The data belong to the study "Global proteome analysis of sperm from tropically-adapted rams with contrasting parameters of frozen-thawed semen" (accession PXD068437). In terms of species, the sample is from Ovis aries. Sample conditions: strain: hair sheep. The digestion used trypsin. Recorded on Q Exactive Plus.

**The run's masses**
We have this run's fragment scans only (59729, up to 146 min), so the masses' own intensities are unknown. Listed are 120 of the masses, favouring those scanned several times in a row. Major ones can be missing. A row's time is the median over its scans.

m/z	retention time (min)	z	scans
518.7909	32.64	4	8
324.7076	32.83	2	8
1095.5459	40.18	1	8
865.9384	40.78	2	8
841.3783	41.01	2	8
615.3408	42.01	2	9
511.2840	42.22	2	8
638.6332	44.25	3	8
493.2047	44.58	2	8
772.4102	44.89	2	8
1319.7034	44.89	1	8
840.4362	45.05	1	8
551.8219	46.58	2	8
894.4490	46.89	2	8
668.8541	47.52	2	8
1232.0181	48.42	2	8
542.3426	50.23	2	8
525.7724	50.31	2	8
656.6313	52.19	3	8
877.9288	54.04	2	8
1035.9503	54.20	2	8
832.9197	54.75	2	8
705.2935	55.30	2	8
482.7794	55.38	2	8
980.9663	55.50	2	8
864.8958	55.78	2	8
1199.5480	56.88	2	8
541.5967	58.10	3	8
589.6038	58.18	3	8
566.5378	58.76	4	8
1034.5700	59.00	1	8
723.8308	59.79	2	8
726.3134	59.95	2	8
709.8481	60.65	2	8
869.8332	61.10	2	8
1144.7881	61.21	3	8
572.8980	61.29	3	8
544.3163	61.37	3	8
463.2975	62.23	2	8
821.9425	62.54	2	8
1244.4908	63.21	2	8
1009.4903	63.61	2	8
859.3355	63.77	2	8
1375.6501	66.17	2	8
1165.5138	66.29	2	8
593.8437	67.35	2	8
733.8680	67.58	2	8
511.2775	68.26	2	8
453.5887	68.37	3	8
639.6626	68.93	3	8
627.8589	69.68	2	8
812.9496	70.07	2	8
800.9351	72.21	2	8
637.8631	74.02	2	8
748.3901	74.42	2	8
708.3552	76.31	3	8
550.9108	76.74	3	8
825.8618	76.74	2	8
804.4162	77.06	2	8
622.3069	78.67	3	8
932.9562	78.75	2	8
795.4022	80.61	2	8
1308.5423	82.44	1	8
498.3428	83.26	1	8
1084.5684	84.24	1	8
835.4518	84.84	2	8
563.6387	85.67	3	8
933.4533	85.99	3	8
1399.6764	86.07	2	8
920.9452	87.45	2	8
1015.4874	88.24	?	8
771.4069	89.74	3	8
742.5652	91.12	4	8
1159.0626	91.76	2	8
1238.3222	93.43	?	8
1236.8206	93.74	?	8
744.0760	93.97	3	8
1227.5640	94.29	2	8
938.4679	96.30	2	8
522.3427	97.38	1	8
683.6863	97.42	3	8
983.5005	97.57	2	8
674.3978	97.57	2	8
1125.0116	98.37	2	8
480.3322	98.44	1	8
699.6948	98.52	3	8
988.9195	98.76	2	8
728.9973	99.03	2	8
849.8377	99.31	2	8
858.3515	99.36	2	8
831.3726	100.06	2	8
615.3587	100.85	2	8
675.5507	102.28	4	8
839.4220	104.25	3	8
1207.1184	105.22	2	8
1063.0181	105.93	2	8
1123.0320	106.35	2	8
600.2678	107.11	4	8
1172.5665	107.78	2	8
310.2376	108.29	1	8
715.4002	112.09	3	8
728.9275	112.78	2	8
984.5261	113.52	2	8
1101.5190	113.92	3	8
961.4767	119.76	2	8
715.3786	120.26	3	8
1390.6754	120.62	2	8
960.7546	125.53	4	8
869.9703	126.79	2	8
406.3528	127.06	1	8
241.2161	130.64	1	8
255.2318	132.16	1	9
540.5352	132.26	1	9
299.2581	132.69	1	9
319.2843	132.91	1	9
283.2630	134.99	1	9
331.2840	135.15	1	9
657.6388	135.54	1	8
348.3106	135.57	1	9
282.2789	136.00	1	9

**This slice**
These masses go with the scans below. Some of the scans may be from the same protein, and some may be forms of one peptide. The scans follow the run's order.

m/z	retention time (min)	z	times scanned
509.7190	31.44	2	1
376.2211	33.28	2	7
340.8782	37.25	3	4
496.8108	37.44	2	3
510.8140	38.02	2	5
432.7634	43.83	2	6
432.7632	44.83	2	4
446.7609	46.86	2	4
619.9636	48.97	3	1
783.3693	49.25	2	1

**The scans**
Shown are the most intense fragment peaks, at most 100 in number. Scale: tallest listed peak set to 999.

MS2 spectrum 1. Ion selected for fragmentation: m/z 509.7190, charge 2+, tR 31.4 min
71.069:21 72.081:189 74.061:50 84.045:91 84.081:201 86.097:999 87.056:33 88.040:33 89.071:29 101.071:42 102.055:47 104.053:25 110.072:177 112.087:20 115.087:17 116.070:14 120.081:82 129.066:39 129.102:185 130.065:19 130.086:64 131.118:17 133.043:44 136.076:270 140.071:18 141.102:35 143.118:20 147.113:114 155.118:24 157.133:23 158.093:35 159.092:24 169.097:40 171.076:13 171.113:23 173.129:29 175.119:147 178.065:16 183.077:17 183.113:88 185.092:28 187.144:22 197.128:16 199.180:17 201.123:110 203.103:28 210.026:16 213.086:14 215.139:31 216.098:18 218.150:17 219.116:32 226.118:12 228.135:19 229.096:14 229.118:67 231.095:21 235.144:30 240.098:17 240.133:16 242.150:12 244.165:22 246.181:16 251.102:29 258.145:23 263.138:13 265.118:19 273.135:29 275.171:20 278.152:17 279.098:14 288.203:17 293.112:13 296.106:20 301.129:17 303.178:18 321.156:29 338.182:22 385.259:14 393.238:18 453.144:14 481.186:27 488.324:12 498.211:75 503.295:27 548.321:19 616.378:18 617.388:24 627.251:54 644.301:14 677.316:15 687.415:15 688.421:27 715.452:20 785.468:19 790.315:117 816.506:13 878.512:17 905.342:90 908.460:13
Candidate: IDYEC[Carbamidomethyl]YR
Probability: 0.99
Protein: Membrane cofactor protein (JEQ12_004006, A0A835ZX79)
Ion assignments:
84.05 → imm(E-H2O)
86.10 → imm(L/I)
88.04 → imm(D)
102.06 → imm(E)
112.09 → imm(R-NH3)
133.04 → imm(C(cam))
136.08 → imm(Y)
158.09 → y1-NH3
175.12 → y1
201.12 → a2
229.12 → b2
251.10 → int DY-CO
265.12 → int YE-CO
279.10 → int DY
293.11 → int YE
321.16 → y2-NH3
338.18 → y2
453.14 → int YEC[Carbamidomethyl]
481.19 → y3-NH3
498.21 → y3
627.25 → y4
790.32 → y5
905.34 → y6

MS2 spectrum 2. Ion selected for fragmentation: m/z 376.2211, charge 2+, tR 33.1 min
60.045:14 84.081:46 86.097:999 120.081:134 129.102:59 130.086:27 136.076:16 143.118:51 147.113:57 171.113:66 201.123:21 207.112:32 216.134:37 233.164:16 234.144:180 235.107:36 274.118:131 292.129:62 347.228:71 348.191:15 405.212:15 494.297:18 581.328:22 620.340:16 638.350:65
Candidate: LGSFLSK
Probability: 0.99
Protein: Transmembrane protein 101 (TMEM101, A0AC11BZ87)
Ion assignments:
60.05 → imm(S)
84.08 → imm(K-NH3)
86.10 → imm(L/I)
120.08 → imm(F)
129.10 → y1-H2O
130.09 → y1-NH3
143.12 → a2
147.11 → y1
171.11 → b2
201.12 → int LS
207.11 → int SF-CO
216.13 → y2-H2O
234.14 → y2
235.11 → int SF
274.12 → int GSF-H2O
292.13 → int GSF
347.23 → y3
348.19 → int SFL
405.21 → b4
494.30 → y4
581.33 → y5
620.34 → y6-H2O
638.35 → y6

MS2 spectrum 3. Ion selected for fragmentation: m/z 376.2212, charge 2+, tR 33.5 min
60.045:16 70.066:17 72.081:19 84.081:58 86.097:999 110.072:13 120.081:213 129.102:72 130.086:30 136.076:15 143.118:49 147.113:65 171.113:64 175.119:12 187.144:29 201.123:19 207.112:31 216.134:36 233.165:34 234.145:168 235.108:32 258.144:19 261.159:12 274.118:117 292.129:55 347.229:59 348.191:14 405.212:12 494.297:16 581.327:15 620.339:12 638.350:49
The same precursor as scan 2 and at about the same time. Shared peaks include that scan's b2, b4, y1, y2, y3, y4, y5 and y6.
Candidate: LGSFLSK
Probability: 0.99
Protein: Transmembrane protein 101 (TMEM101, A0AC11BZ87)
Ion assignments:
60.05 → imm(S)
84.08 → imm(K-NH3)
86.10 → imm(L/I)
120.08 → imm(F)
129.10 → y1-H2O
130.09 → y1-NH3
143.12 → a2
147.11 → y1
171.11 → b2
201.12 → int LS
207.11 → int SF-CO
216.13 → y2-H2O
233.17 → int FL-CO
234.15 → y2
235.11 → int SF
258.14 → b3
261.16 → int FL
274.12 → int GSF-H2O
292.13 → int GSF
347.23 → y3
348.19 → int SFL
405.21 → b4
494.30 → y4
581.33 → y5
620.34 → y6-H2O
638.35 → y6

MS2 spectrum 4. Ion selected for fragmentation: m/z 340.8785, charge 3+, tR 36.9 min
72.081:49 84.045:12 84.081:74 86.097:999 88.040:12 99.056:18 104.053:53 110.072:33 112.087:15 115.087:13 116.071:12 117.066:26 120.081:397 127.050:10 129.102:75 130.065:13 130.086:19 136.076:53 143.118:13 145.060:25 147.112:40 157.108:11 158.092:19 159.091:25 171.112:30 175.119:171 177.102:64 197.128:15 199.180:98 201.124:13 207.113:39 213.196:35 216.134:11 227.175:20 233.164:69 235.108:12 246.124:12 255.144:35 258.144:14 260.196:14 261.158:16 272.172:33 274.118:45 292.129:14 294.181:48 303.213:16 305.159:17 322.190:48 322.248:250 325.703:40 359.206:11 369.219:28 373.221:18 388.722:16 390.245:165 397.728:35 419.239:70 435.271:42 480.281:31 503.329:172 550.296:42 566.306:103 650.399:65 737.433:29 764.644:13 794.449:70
Candidate: LLGSFLSKR
Probability: 0.99
Protein: Transmembrane protein 101 (TMEM101, A0AC11BZ87)
Ion assignments:
84.08 → imm(K-NH3)
86.10 → imm(L/I)
112.09 → imm(R-NH3)
117.07 → int GS-CO
120.08 → imm(F)
127.05 → int GS-H2O
143.12 → int LG-CO
145.06 → int GS
157.11 → y1-H2O
158.09 → y1-NH3
171.11 → int LG
175.12 → y1
199.18 → a2
201.12 → int LS
207.11 → int SF-CO
216.13 → int SK
227.18 → b2
233.16 → int FL-CO
235.11 → int SF
258.14 → int LGS
261.16 → int FL
274.12 → int GSF-H2O
292.13 → int GSF
303.21 → y2
325.70 → y5²⁺
369.22 → y6²⁺
373.22 → y3-NH3
388.72 → y7-H2O²⁺
390.25 → y3
397.73 → y7²⁺
503.33 → y4
650.40 → y5
737.43 → y6
794.45 → y7

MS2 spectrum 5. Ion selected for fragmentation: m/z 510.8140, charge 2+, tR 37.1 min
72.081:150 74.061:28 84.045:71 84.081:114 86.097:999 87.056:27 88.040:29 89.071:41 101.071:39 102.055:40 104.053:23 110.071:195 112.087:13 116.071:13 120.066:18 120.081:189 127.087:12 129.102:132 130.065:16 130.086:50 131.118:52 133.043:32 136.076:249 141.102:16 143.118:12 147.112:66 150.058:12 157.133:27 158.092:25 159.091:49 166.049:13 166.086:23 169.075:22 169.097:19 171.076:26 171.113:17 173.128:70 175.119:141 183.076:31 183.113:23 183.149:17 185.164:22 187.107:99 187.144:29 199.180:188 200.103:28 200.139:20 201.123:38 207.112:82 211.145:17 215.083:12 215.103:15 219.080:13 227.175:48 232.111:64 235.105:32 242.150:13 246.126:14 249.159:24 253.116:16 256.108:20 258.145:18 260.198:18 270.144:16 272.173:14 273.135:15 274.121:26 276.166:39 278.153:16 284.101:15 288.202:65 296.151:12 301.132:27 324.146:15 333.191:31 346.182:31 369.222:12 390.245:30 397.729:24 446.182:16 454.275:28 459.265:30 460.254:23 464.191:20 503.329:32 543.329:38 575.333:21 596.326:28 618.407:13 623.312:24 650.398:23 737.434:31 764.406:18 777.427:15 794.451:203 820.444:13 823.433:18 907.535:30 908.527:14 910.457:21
Same neutral mass as scan 4, at another charge and at about the same time. Recurring here: that scan's y1, y3, y4, y5, y6, y6²⁺, y7 and y7²⁺.
Candidate: LLGSFLSKR
Probability: 0.99
Protein: Transmembrane protein 101 (TMEM101, A0AC11BZ87)
Ion assignments:
84.08 → imm(K-NH3)
86.10 → imm(L/I)
112.09 → imm(R-NH3)
120.08 → imm(F)
143.12 → int LG-CO
158.09 → y1-NH3
171.11 → int LG
173.13 → int LS-CO
175.12 → y1
183.11 → int LS-H2O
199.18 → a2
201.12 → int LS
227.18 → b2
258.15 → int LGS
369.22 → y6²⁺
390.25 → y3
397.73 → y7²⁺
454.28 → y8²⁺
503.33 → y4
650.40 → y5
737.43 → y6
777.43 → y7-NH3
794.45 → y7
907.54 → y8

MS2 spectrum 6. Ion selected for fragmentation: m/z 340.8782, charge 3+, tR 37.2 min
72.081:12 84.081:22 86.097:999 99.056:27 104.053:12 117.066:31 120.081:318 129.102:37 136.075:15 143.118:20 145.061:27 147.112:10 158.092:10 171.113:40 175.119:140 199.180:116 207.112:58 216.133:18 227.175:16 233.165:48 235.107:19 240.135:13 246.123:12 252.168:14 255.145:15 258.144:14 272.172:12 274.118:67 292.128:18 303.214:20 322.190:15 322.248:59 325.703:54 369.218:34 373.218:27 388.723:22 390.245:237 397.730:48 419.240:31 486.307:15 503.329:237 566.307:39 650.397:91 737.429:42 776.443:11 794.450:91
The same neutral mass as scan 5, in a different charge state and at about the same time. Recurring here: scan 5's y1, y3, y4, y5, y6, y6²⁺, y7 and y7²⁺.
Candidate: LLGSFLSKR
Probability: 0.99
Protein: Transmembrane protein 101 (TMEM101, A0AC11BZ87)
Ion assignments:
84.08 → imm(K-NH3)
86.10 → imm(L/I)
117.07 → int GS-CO
120.08 → imm(F)
143.12 → int LG-CO
145.06 → int GS
158.09 → y1-NH3
171.11 → int LG
175.12 → y1
199.18 → a2
207.11 → int SF-CO
216.13 → int SK
227.18 → b2
235.11 → int SF
240.14 → int LGS-H2O
252.17 → y4²⁺
258.14 → int LGS
274.12 → int GSF-H2O
292.13 → int GSF
303.21 → y2
325.70 → y5²⁺
369.22 → y6²⁺
373.22 → y3-NH3
388.72 → y7-H2O²⁺
390.25 → y3
397.73 → y7²⁺
486.31 → y4-NH3
503.33 → y4
650.40 → y5
737.43 → y6
776.44 → y7-H2O
794.45 → y7

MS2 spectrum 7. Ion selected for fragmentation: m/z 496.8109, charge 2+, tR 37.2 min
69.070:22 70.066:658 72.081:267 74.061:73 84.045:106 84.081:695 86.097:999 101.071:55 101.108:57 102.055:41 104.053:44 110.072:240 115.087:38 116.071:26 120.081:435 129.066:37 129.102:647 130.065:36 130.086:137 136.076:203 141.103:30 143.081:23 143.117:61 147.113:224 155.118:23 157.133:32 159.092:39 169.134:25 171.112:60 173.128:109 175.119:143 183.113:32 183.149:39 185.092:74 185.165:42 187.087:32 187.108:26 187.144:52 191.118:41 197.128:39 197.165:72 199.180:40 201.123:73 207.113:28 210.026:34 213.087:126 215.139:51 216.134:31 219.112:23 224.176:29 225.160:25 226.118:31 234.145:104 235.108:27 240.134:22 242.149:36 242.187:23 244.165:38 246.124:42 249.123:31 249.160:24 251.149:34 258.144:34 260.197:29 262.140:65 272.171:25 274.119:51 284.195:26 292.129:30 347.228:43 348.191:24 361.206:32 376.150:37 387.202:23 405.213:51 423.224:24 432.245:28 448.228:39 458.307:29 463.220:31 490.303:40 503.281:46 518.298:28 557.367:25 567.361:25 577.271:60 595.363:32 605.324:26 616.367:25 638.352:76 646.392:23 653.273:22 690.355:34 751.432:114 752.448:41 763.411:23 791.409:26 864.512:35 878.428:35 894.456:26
Relative to scan 3, the neutral mass is about 241.18 Da heavier. Recurring here: scan 3's y1, y2, y3 and y6. Shifted by that mass: that scan's b4 to 646.39 (b6 here).
Candidate: KLLGSFLSK
Probability: 0.80
Protein: Transmembrane protein 101 (TMEM101, A0AC11BZ87), if the peptide is right
Ion assignments:
84.08 → imm(K-NH3)
86.10 → imm(L/I)
101.11 → a1
120.08 → imm(F)
129.10 → y1-H2O
130.09 → y1-NH3
147.11 → y1
216.13 → y2-H2O
224.18 → b2-H2O
225.16 → b2-NH3
234.15 → y2
240.13 → int LGS-H2O
242.19 → b2
258.14 → int LGS
274.12 → int GSF-H2O
284.20 → int LLG
292.13 → int GSF
347.23 → y3
348.19 → int SFL
405.21 → int LGSF
638.35 → y6
646.39 → b6
751.43 → y7
864.51 → y8

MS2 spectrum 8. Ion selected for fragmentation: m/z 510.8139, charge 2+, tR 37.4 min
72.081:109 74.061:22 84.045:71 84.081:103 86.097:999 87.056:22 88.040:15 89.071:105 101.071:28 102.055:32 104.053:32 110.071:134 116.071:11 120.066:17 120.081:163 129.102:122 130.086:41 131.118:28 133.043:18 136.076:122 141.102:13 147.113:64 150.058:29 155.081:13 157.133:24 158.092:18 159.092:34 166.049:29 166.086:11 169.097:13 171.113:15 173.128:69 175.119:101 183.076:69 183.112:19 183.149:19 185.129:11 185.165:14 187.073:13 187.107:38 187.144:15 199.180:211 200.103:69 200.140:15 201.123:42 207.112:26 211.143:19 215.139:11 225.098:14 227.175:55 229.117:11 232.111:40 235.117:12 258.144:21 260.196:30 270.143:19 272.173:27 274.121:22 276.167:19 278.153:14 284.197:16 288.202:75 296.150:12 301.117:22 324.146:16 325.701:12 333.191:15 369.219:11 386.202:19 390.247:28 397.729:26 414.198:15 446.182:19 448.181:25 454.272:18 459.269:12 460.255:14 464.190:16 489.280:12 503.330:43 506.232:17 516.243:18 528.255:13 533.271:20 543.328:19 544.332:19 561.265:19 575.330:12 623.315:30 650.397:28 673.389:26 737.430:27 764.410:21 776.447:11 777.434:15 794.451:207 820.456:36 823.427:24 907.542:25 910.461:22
The same precursor as scan 5 and at about the same time. Shared peaks include scan 5's y4, y5, y6, y6²⁺, y7, y7²⁺, y8 and y8²⁺.
Candidate: LLGSFLSKR
Probability: 0.99
Protein: Transmembrane protein 101 (TMEM101, A0AC11BZ87)
Ion assignments:
84.08 → imm(K-NH3)
86.10 → imm(L/I)
120.08 → imm(F)
158.09 → y1-NH3
171.11 → int LG
173.13 → int LS-CO
175.12 → y1
183.11 → int LS-H2O
199.18 → a2
201.12 → int LS
227.18 → b2
258.14 → int LGS
284.20 → b3
325.70 → y5²⁺
369.22 → y6²⁺
390.25 → y3
397.73 → y7²⁺
454.27 → y8²⁺
503.33 → y4
650.40 → y5
737.43 → y6
776.45 → y7-H2O
794.45 → y7
907.54 → y8

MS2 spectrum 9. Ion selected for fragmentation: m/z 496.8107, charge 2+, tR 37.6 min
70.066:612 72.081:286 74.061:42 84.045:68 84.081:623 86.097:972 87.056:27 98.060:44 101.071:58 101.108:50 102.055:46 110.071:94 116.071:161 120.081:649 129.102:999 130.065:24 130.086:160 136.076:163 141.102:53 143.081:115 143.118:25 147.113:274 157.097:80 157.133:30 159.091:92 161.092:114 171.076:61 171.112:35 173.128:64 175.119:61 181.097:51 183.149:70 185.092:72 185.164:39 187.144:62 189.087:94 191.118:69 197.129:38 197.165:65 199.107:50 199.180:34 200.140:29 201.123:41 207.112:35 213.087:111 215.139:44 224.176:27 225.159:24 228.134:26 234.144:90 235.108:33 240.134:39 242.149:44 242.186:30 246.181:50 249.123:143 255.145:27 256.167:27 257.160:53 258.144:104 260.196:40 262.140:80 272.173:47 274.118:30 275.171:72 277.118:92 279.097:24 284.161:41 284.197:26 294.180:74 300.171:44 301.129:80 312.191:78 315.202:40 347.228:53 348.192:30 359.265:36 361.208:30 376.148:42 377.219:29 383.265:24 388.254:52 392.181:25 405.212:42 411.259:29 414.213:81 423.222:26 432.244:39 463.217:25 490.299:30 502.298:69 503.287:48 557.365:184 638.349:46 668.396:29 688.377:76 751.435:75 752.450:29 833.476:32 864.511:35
Relative to scan 3, this peptide measures about 241.18 Da heavier. Recurring here: that scan's y1, y2, y3 and y6.
Candidate: KLLGSFLSK
Probability: 0.80
Protein: Transmembrane protein 101 (TMEM101, A0AC11BZ87), if the peptide is right
Ion assignments:
84.08 → imm(K-NH3)
86.10 → imm(L/I)
101.11 → a1
120.08 → imm(F)
129.10 → y1-H2O
130.09 → y1-NH3
147.11 → y1
224.18 → b2-H2O
225.16 → b2-NH3
234.14 → y2
240.13 → int LGS-H2O
242.19 → b2
258.14 → int LGS
284.20 → int LLG
347.23 → y3
348.19 → int SFL
405.21 → int LGSF
638.35 → y6
751.44 → y7
864.51 → y8

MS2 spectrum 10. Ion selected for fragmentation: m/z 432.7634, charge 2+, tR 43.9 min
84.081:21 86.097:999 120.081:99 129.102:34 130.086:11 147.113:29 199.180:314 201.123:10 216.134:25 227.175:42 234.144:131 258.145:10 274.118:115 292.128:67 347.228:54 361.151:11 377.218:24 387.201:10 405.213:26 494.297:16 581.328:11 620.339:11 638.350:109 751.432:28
Relative to scan 3, the neutral mass is about 113.08 Da heavier. The peaks in common include that scan's y1, y2, y3, y4, y5 and y6.
Candidate: LLGSFLSK
Probability: 0.99
Protein: Transmembrane protein 101 (TMEM101, A0AC11BZ87)
Ion assignments:
84.08 → imm(K-NH3)
86.10 → imm(L/I)
120.08 → imm(F)
129.10 → y1-H2O
130.09 → y1-NH3
147.11 → y1
199.18 → a2
201.12 → int LS
216.13 → y2-H2O
227.18 → b2
234.14 → y2
258.15 → int LGS
274.12 → int GSF-H2O
292.13 → int GSF
347.23 → y3
405.21 → int LGSF
494.30 → y4
581.33 → y5
620.34 → y6-H2O
638.35 → y6
751.43 → y7

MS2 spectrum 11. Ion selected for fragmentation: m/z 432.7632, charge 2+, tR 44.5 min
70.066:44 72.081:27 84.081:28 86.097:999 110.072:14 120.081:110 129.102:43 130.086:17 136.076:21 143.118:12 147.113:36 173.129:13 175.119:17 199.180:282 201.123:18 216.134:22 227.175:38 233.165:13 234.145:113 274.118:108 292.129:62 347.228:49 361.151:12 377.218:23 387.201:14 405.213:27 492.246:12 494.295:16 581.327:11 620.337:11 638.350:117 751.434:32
Same precursor as scan 10. Recurring here: scan 10's b2, y1, y2, y3, y4, y5, y6 and y7.
Candidate: LLGSFLSK
Probability: 0.99
Protein: Transmembrane protein 101 (TMEM101, A0AC11BZ87)
Ion assignments:
84.08 → imm(K-NH3)
86.10 → imm(L/I)
120.08 → imm(F)
129.10 → y1-H2O
130.09 → y1-NH3
147.11 → y1
173.13 → int LS-CO
199.18 → a2
201.12 → int LS
216.13 → y2-H2O
227.18 → b2
234.15 → y2
274.12 → int GSF-H2O
292.13 → int GSF
347.23 → y3
405.21 → int LGSF
494.30 → y4
581.33 → y5
620.34 → y6-H2O
638.35 → y6
751.43 → y7

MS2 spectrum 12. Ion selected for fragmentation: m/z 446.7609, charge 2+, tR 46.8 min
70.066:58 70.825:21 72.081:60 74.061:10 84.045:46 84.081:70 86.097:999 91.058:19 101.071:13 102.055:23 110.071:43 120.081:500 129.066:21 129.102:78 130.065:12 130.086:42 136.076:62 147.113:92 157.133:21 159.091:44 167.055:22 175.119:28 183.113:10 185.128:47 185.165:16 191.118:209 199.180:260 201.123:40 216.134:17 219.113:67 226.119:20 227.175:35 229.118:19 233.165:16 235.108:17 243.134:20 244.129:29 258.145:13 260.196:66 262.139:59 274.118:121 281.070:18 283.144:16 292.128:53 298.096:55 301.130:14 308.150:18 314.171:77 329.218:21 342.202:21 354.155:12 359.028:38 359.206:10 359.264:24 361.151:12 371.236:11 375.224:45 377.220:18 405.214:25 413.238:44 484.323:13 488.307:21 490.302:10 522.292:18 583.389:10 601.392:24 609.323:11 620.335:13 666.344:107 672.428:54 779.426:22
Relative to scan 10, this peptide measures about 28.00 Da heavier. Shared peaks include scan 10's b2 and y1. Moved by the same mass: scan 10's y2 to 262.14, y3 to 375.22, y4 to 522.29, y5 to 609.32, y6 to 666.34.
Candidate: LLGSFLS[Formyl]K
Probability: 0.75
Protein: Transmembrane protein 101 (TMEM101, A0AC11BZ87), if the peptide is right
Ion assignments:
84.08 → imm(K-NH3)
86.10 → imm(L/I)
120.08 → imm(F)
129.10 → y1-H2O
130.09 → y1-NH3
147.11 → y1
199.18 → a2
201.12 → int LS[Formyl]-CO
227.18 → b2
229.12 → int LS[Formyl]
235.11 → int SF
244.13 → y2-H2O
258.15 → int LGS
262.14 → y2
274.12 → int GSF-H2O
292.13 → int GSF
375.22 → y3
405.21 → int LGSF
522.29 → y4
609.32 → y5
666.34 → y6
779.43 → y7

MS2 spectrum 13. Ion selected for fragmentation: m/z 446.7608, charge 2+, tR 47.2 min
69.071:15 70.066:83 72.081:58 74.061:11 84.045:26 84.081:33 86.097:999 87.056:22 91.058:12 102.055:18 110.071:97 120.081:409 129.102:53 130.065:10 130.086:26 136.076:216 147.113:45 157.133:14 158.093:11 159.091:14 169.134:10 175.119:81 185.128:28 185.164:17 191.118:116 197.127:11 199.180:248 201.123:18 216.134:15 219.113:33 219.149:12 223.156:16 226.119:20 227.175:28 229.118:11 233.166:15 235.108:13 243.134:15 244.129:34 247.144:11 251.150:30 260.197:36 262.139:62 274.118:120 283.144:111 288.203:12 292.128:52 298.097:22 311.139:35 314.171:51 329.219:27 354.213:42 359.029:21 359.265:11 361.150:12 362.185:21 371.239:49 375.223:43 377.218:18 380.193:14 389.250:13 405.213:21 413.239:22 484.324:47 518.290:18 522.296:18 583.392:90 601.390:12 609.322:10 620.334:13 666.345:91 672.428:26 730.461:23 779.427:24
Against scan 10, the neutral mass is about 27.99 Da heavier. Recurring here: that scan's b2 and y1. Moved by the same mass: that scan's y2 to 262.14, y3 to 375.22, y4 to 522.30, y5 to 609.32, y6 to 666.35.
Candidate: LLGSFLS[Formyl]K
Probability: 0.75
Protein: Transmembrane protein 101 (TMEM101, A0AC11BZ87), if the peptide is right
Ion assignments:
84.08 → imm(K-NH3)
86.10 → imm(L/I)
120.08 → imm(F)
129.10 → y1-H2O
130.09 → y1-NH3
147.11 → y1
199.18 → a2
201.12 → int LS[Formyl]-CO
227.18 → b2
229.12 → int LS[Formyl]
235.11 → int SF
244.13 → y2-H2O
262.14 → y2
274.12 → int GSF-H2O
292.13 → int GSF
375.22 → y3
405.21 → int LGSF
522.30 → y4
609.32 → y5
666.35 → y6
779.43 → y7

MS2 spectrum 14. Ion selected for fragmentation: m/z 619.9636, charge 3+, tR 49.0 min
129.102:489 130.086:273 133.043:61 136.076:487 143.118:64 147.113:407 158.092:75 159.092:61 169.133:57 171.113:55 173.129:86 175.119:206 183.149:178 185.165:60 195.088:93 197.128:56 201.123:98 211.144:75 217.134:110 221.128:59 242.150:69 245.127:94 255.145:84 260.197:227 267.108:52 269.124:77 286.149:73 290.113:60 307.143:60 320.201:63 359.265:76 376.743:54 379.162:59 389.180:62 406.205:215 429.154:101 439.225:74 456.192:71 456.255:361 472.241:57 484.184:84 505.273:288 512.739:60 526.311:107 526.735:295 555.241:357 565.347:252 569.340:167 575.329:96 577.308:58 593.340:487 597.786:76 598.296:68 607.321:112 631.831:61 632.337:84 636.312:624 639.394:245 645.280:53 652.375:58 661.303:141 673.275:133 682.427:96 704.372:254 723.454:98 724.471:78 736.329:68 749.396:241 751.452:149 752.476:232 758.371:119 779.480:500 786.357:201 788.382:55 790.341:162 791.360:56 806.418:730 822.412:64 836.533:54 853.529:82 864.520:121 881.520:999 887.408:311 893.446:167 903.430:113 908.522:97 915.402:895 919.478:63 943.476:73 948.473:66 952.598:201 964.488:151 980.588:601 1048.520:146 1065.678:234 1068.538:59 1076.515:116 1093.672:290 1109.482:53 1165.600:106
Candidate: C[Pyro-carbamidomethyl]ERPFLEHGIMVSGSR
Probability: 0.70
Protein: Membrane cofactor protein (JEQ12_004006, A0A835ZX79), if the peptide is right
Ion assignments:
158.09 → y1-NH3
175.12 → y1
245.13 → y2-NH3
389.18 → y4-NH3
406.21 → y4
429.15 → b3
472.24 → y9²⁺
505.27 → y5
526.74 → b8²⁺
555.24 → b9²⁺
636.31 → y6
645.28 → a5
673.28 → b5
749.40 → y7
786.36 → b6
806.42 → y8
887.41 → a7
915.40 → b7
943.48 → y9
1109.48 → b9

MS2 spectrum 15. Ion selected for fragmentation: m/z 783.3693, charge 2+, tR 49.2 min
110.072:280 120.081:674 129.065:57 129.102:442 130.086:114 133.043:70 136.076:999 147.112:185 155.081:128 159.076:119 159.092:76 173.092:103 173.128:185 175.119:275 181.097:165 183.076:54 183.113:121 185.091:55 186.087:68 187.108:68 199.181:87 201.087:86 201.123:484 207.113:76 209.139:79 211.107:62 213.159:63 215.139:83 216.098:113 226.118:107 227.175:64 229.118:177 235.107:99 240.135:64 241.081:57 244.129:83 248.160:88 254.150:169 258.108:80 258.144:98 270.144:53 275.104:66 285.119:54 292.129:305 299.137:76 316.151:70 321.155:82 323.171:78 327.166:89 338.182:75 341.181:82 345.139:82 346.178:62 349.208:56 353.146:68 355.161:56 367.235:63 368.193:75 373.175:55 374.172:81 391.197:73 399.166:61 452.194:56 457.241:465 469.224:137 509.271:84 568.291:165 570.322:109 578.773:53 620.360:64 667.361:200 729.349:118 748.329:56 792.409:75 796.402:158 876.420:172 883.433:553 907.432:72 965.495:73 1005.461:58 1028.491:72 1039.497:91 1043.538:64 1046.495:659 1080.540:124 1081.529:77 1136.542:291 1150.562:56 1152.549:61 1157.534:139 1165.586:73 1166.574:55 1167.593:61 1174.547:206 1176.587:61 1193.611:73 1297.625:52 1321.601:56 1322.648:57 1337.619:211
Candidate: EVYQYSEVVMYR
Probability: 0.99
Protein: Membrane cofactor protein (JEQ12_004006, A0A835ZX79)
Ion assignments:
136.08 → imm(Y)
175.12 → y1
201.12 → a2
211.11 → b2-H2O
229.12 → b2
316.15 → int SEV
321.16 → y2-NH3
338.18 → y2
374.17 → b3-H2O
391.20 → int VYQ
452.19 → y3-NH3
469.22 → y3
568.29 → y4
578.77 → y9-H2O²⁺
667.36 → y5
796.40 → y6
883.43 → y7
1028.49 → y8-H2O
1046.50 → y8
1157.53 → y9-NH3
1174.55 → y9
1337.62 → y10

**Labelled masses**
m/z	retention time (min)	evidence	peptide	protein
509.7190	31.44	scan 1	IDYEC[Carbamidomethyl]YR	Membrane cofactor protein (A0A835ZX79)
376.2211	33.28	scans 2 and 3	LGSFLSK	TMEM101
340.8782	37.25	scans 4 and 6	LLGSFLSKR	TMEM101
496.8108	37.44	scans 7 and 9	KLLGSFLSK (uncertain)	TMEM101, if the peptide is right
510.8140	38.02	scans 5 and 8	LLGSFLSKR	TMEM101
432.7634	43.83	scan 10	LLGSFLSK	TMEM101
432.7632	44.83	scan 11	LLGSFLSK	TMEM101
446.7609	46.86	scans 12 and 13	LLGSFLS[Formyl]K (uncertain)	TMEM101, if the peptide is right
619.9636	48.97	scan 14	C[Pyro-carbamidomethyl]ERPFLEHGIMVSGSR (uncertain)	Membrane cofactor protein (A0A835ZX79), if the peptide is right
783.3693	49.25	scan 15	EVYQYSEVVMYR	Membrane cofactor protein (A0A835ZX79)

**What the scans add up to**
- Scans 1 and 15: 2 peptides of Membrane cofactor protein (JEQ12_004006, A0A835ZX79). These scans cover residues 42-48 and 406-417 of its 1167 residues. Scan 14 may belong here too.
- Scans 2, 3, 4, 5, 6, 8, 10 and 11: 3 peptides of Transmembrane protein 101 (TMEM101, A0AC11BZ87). These scans cover residues 284-292 of its 302 residues. Scans 7, 9, 12 and 13 may belong here too.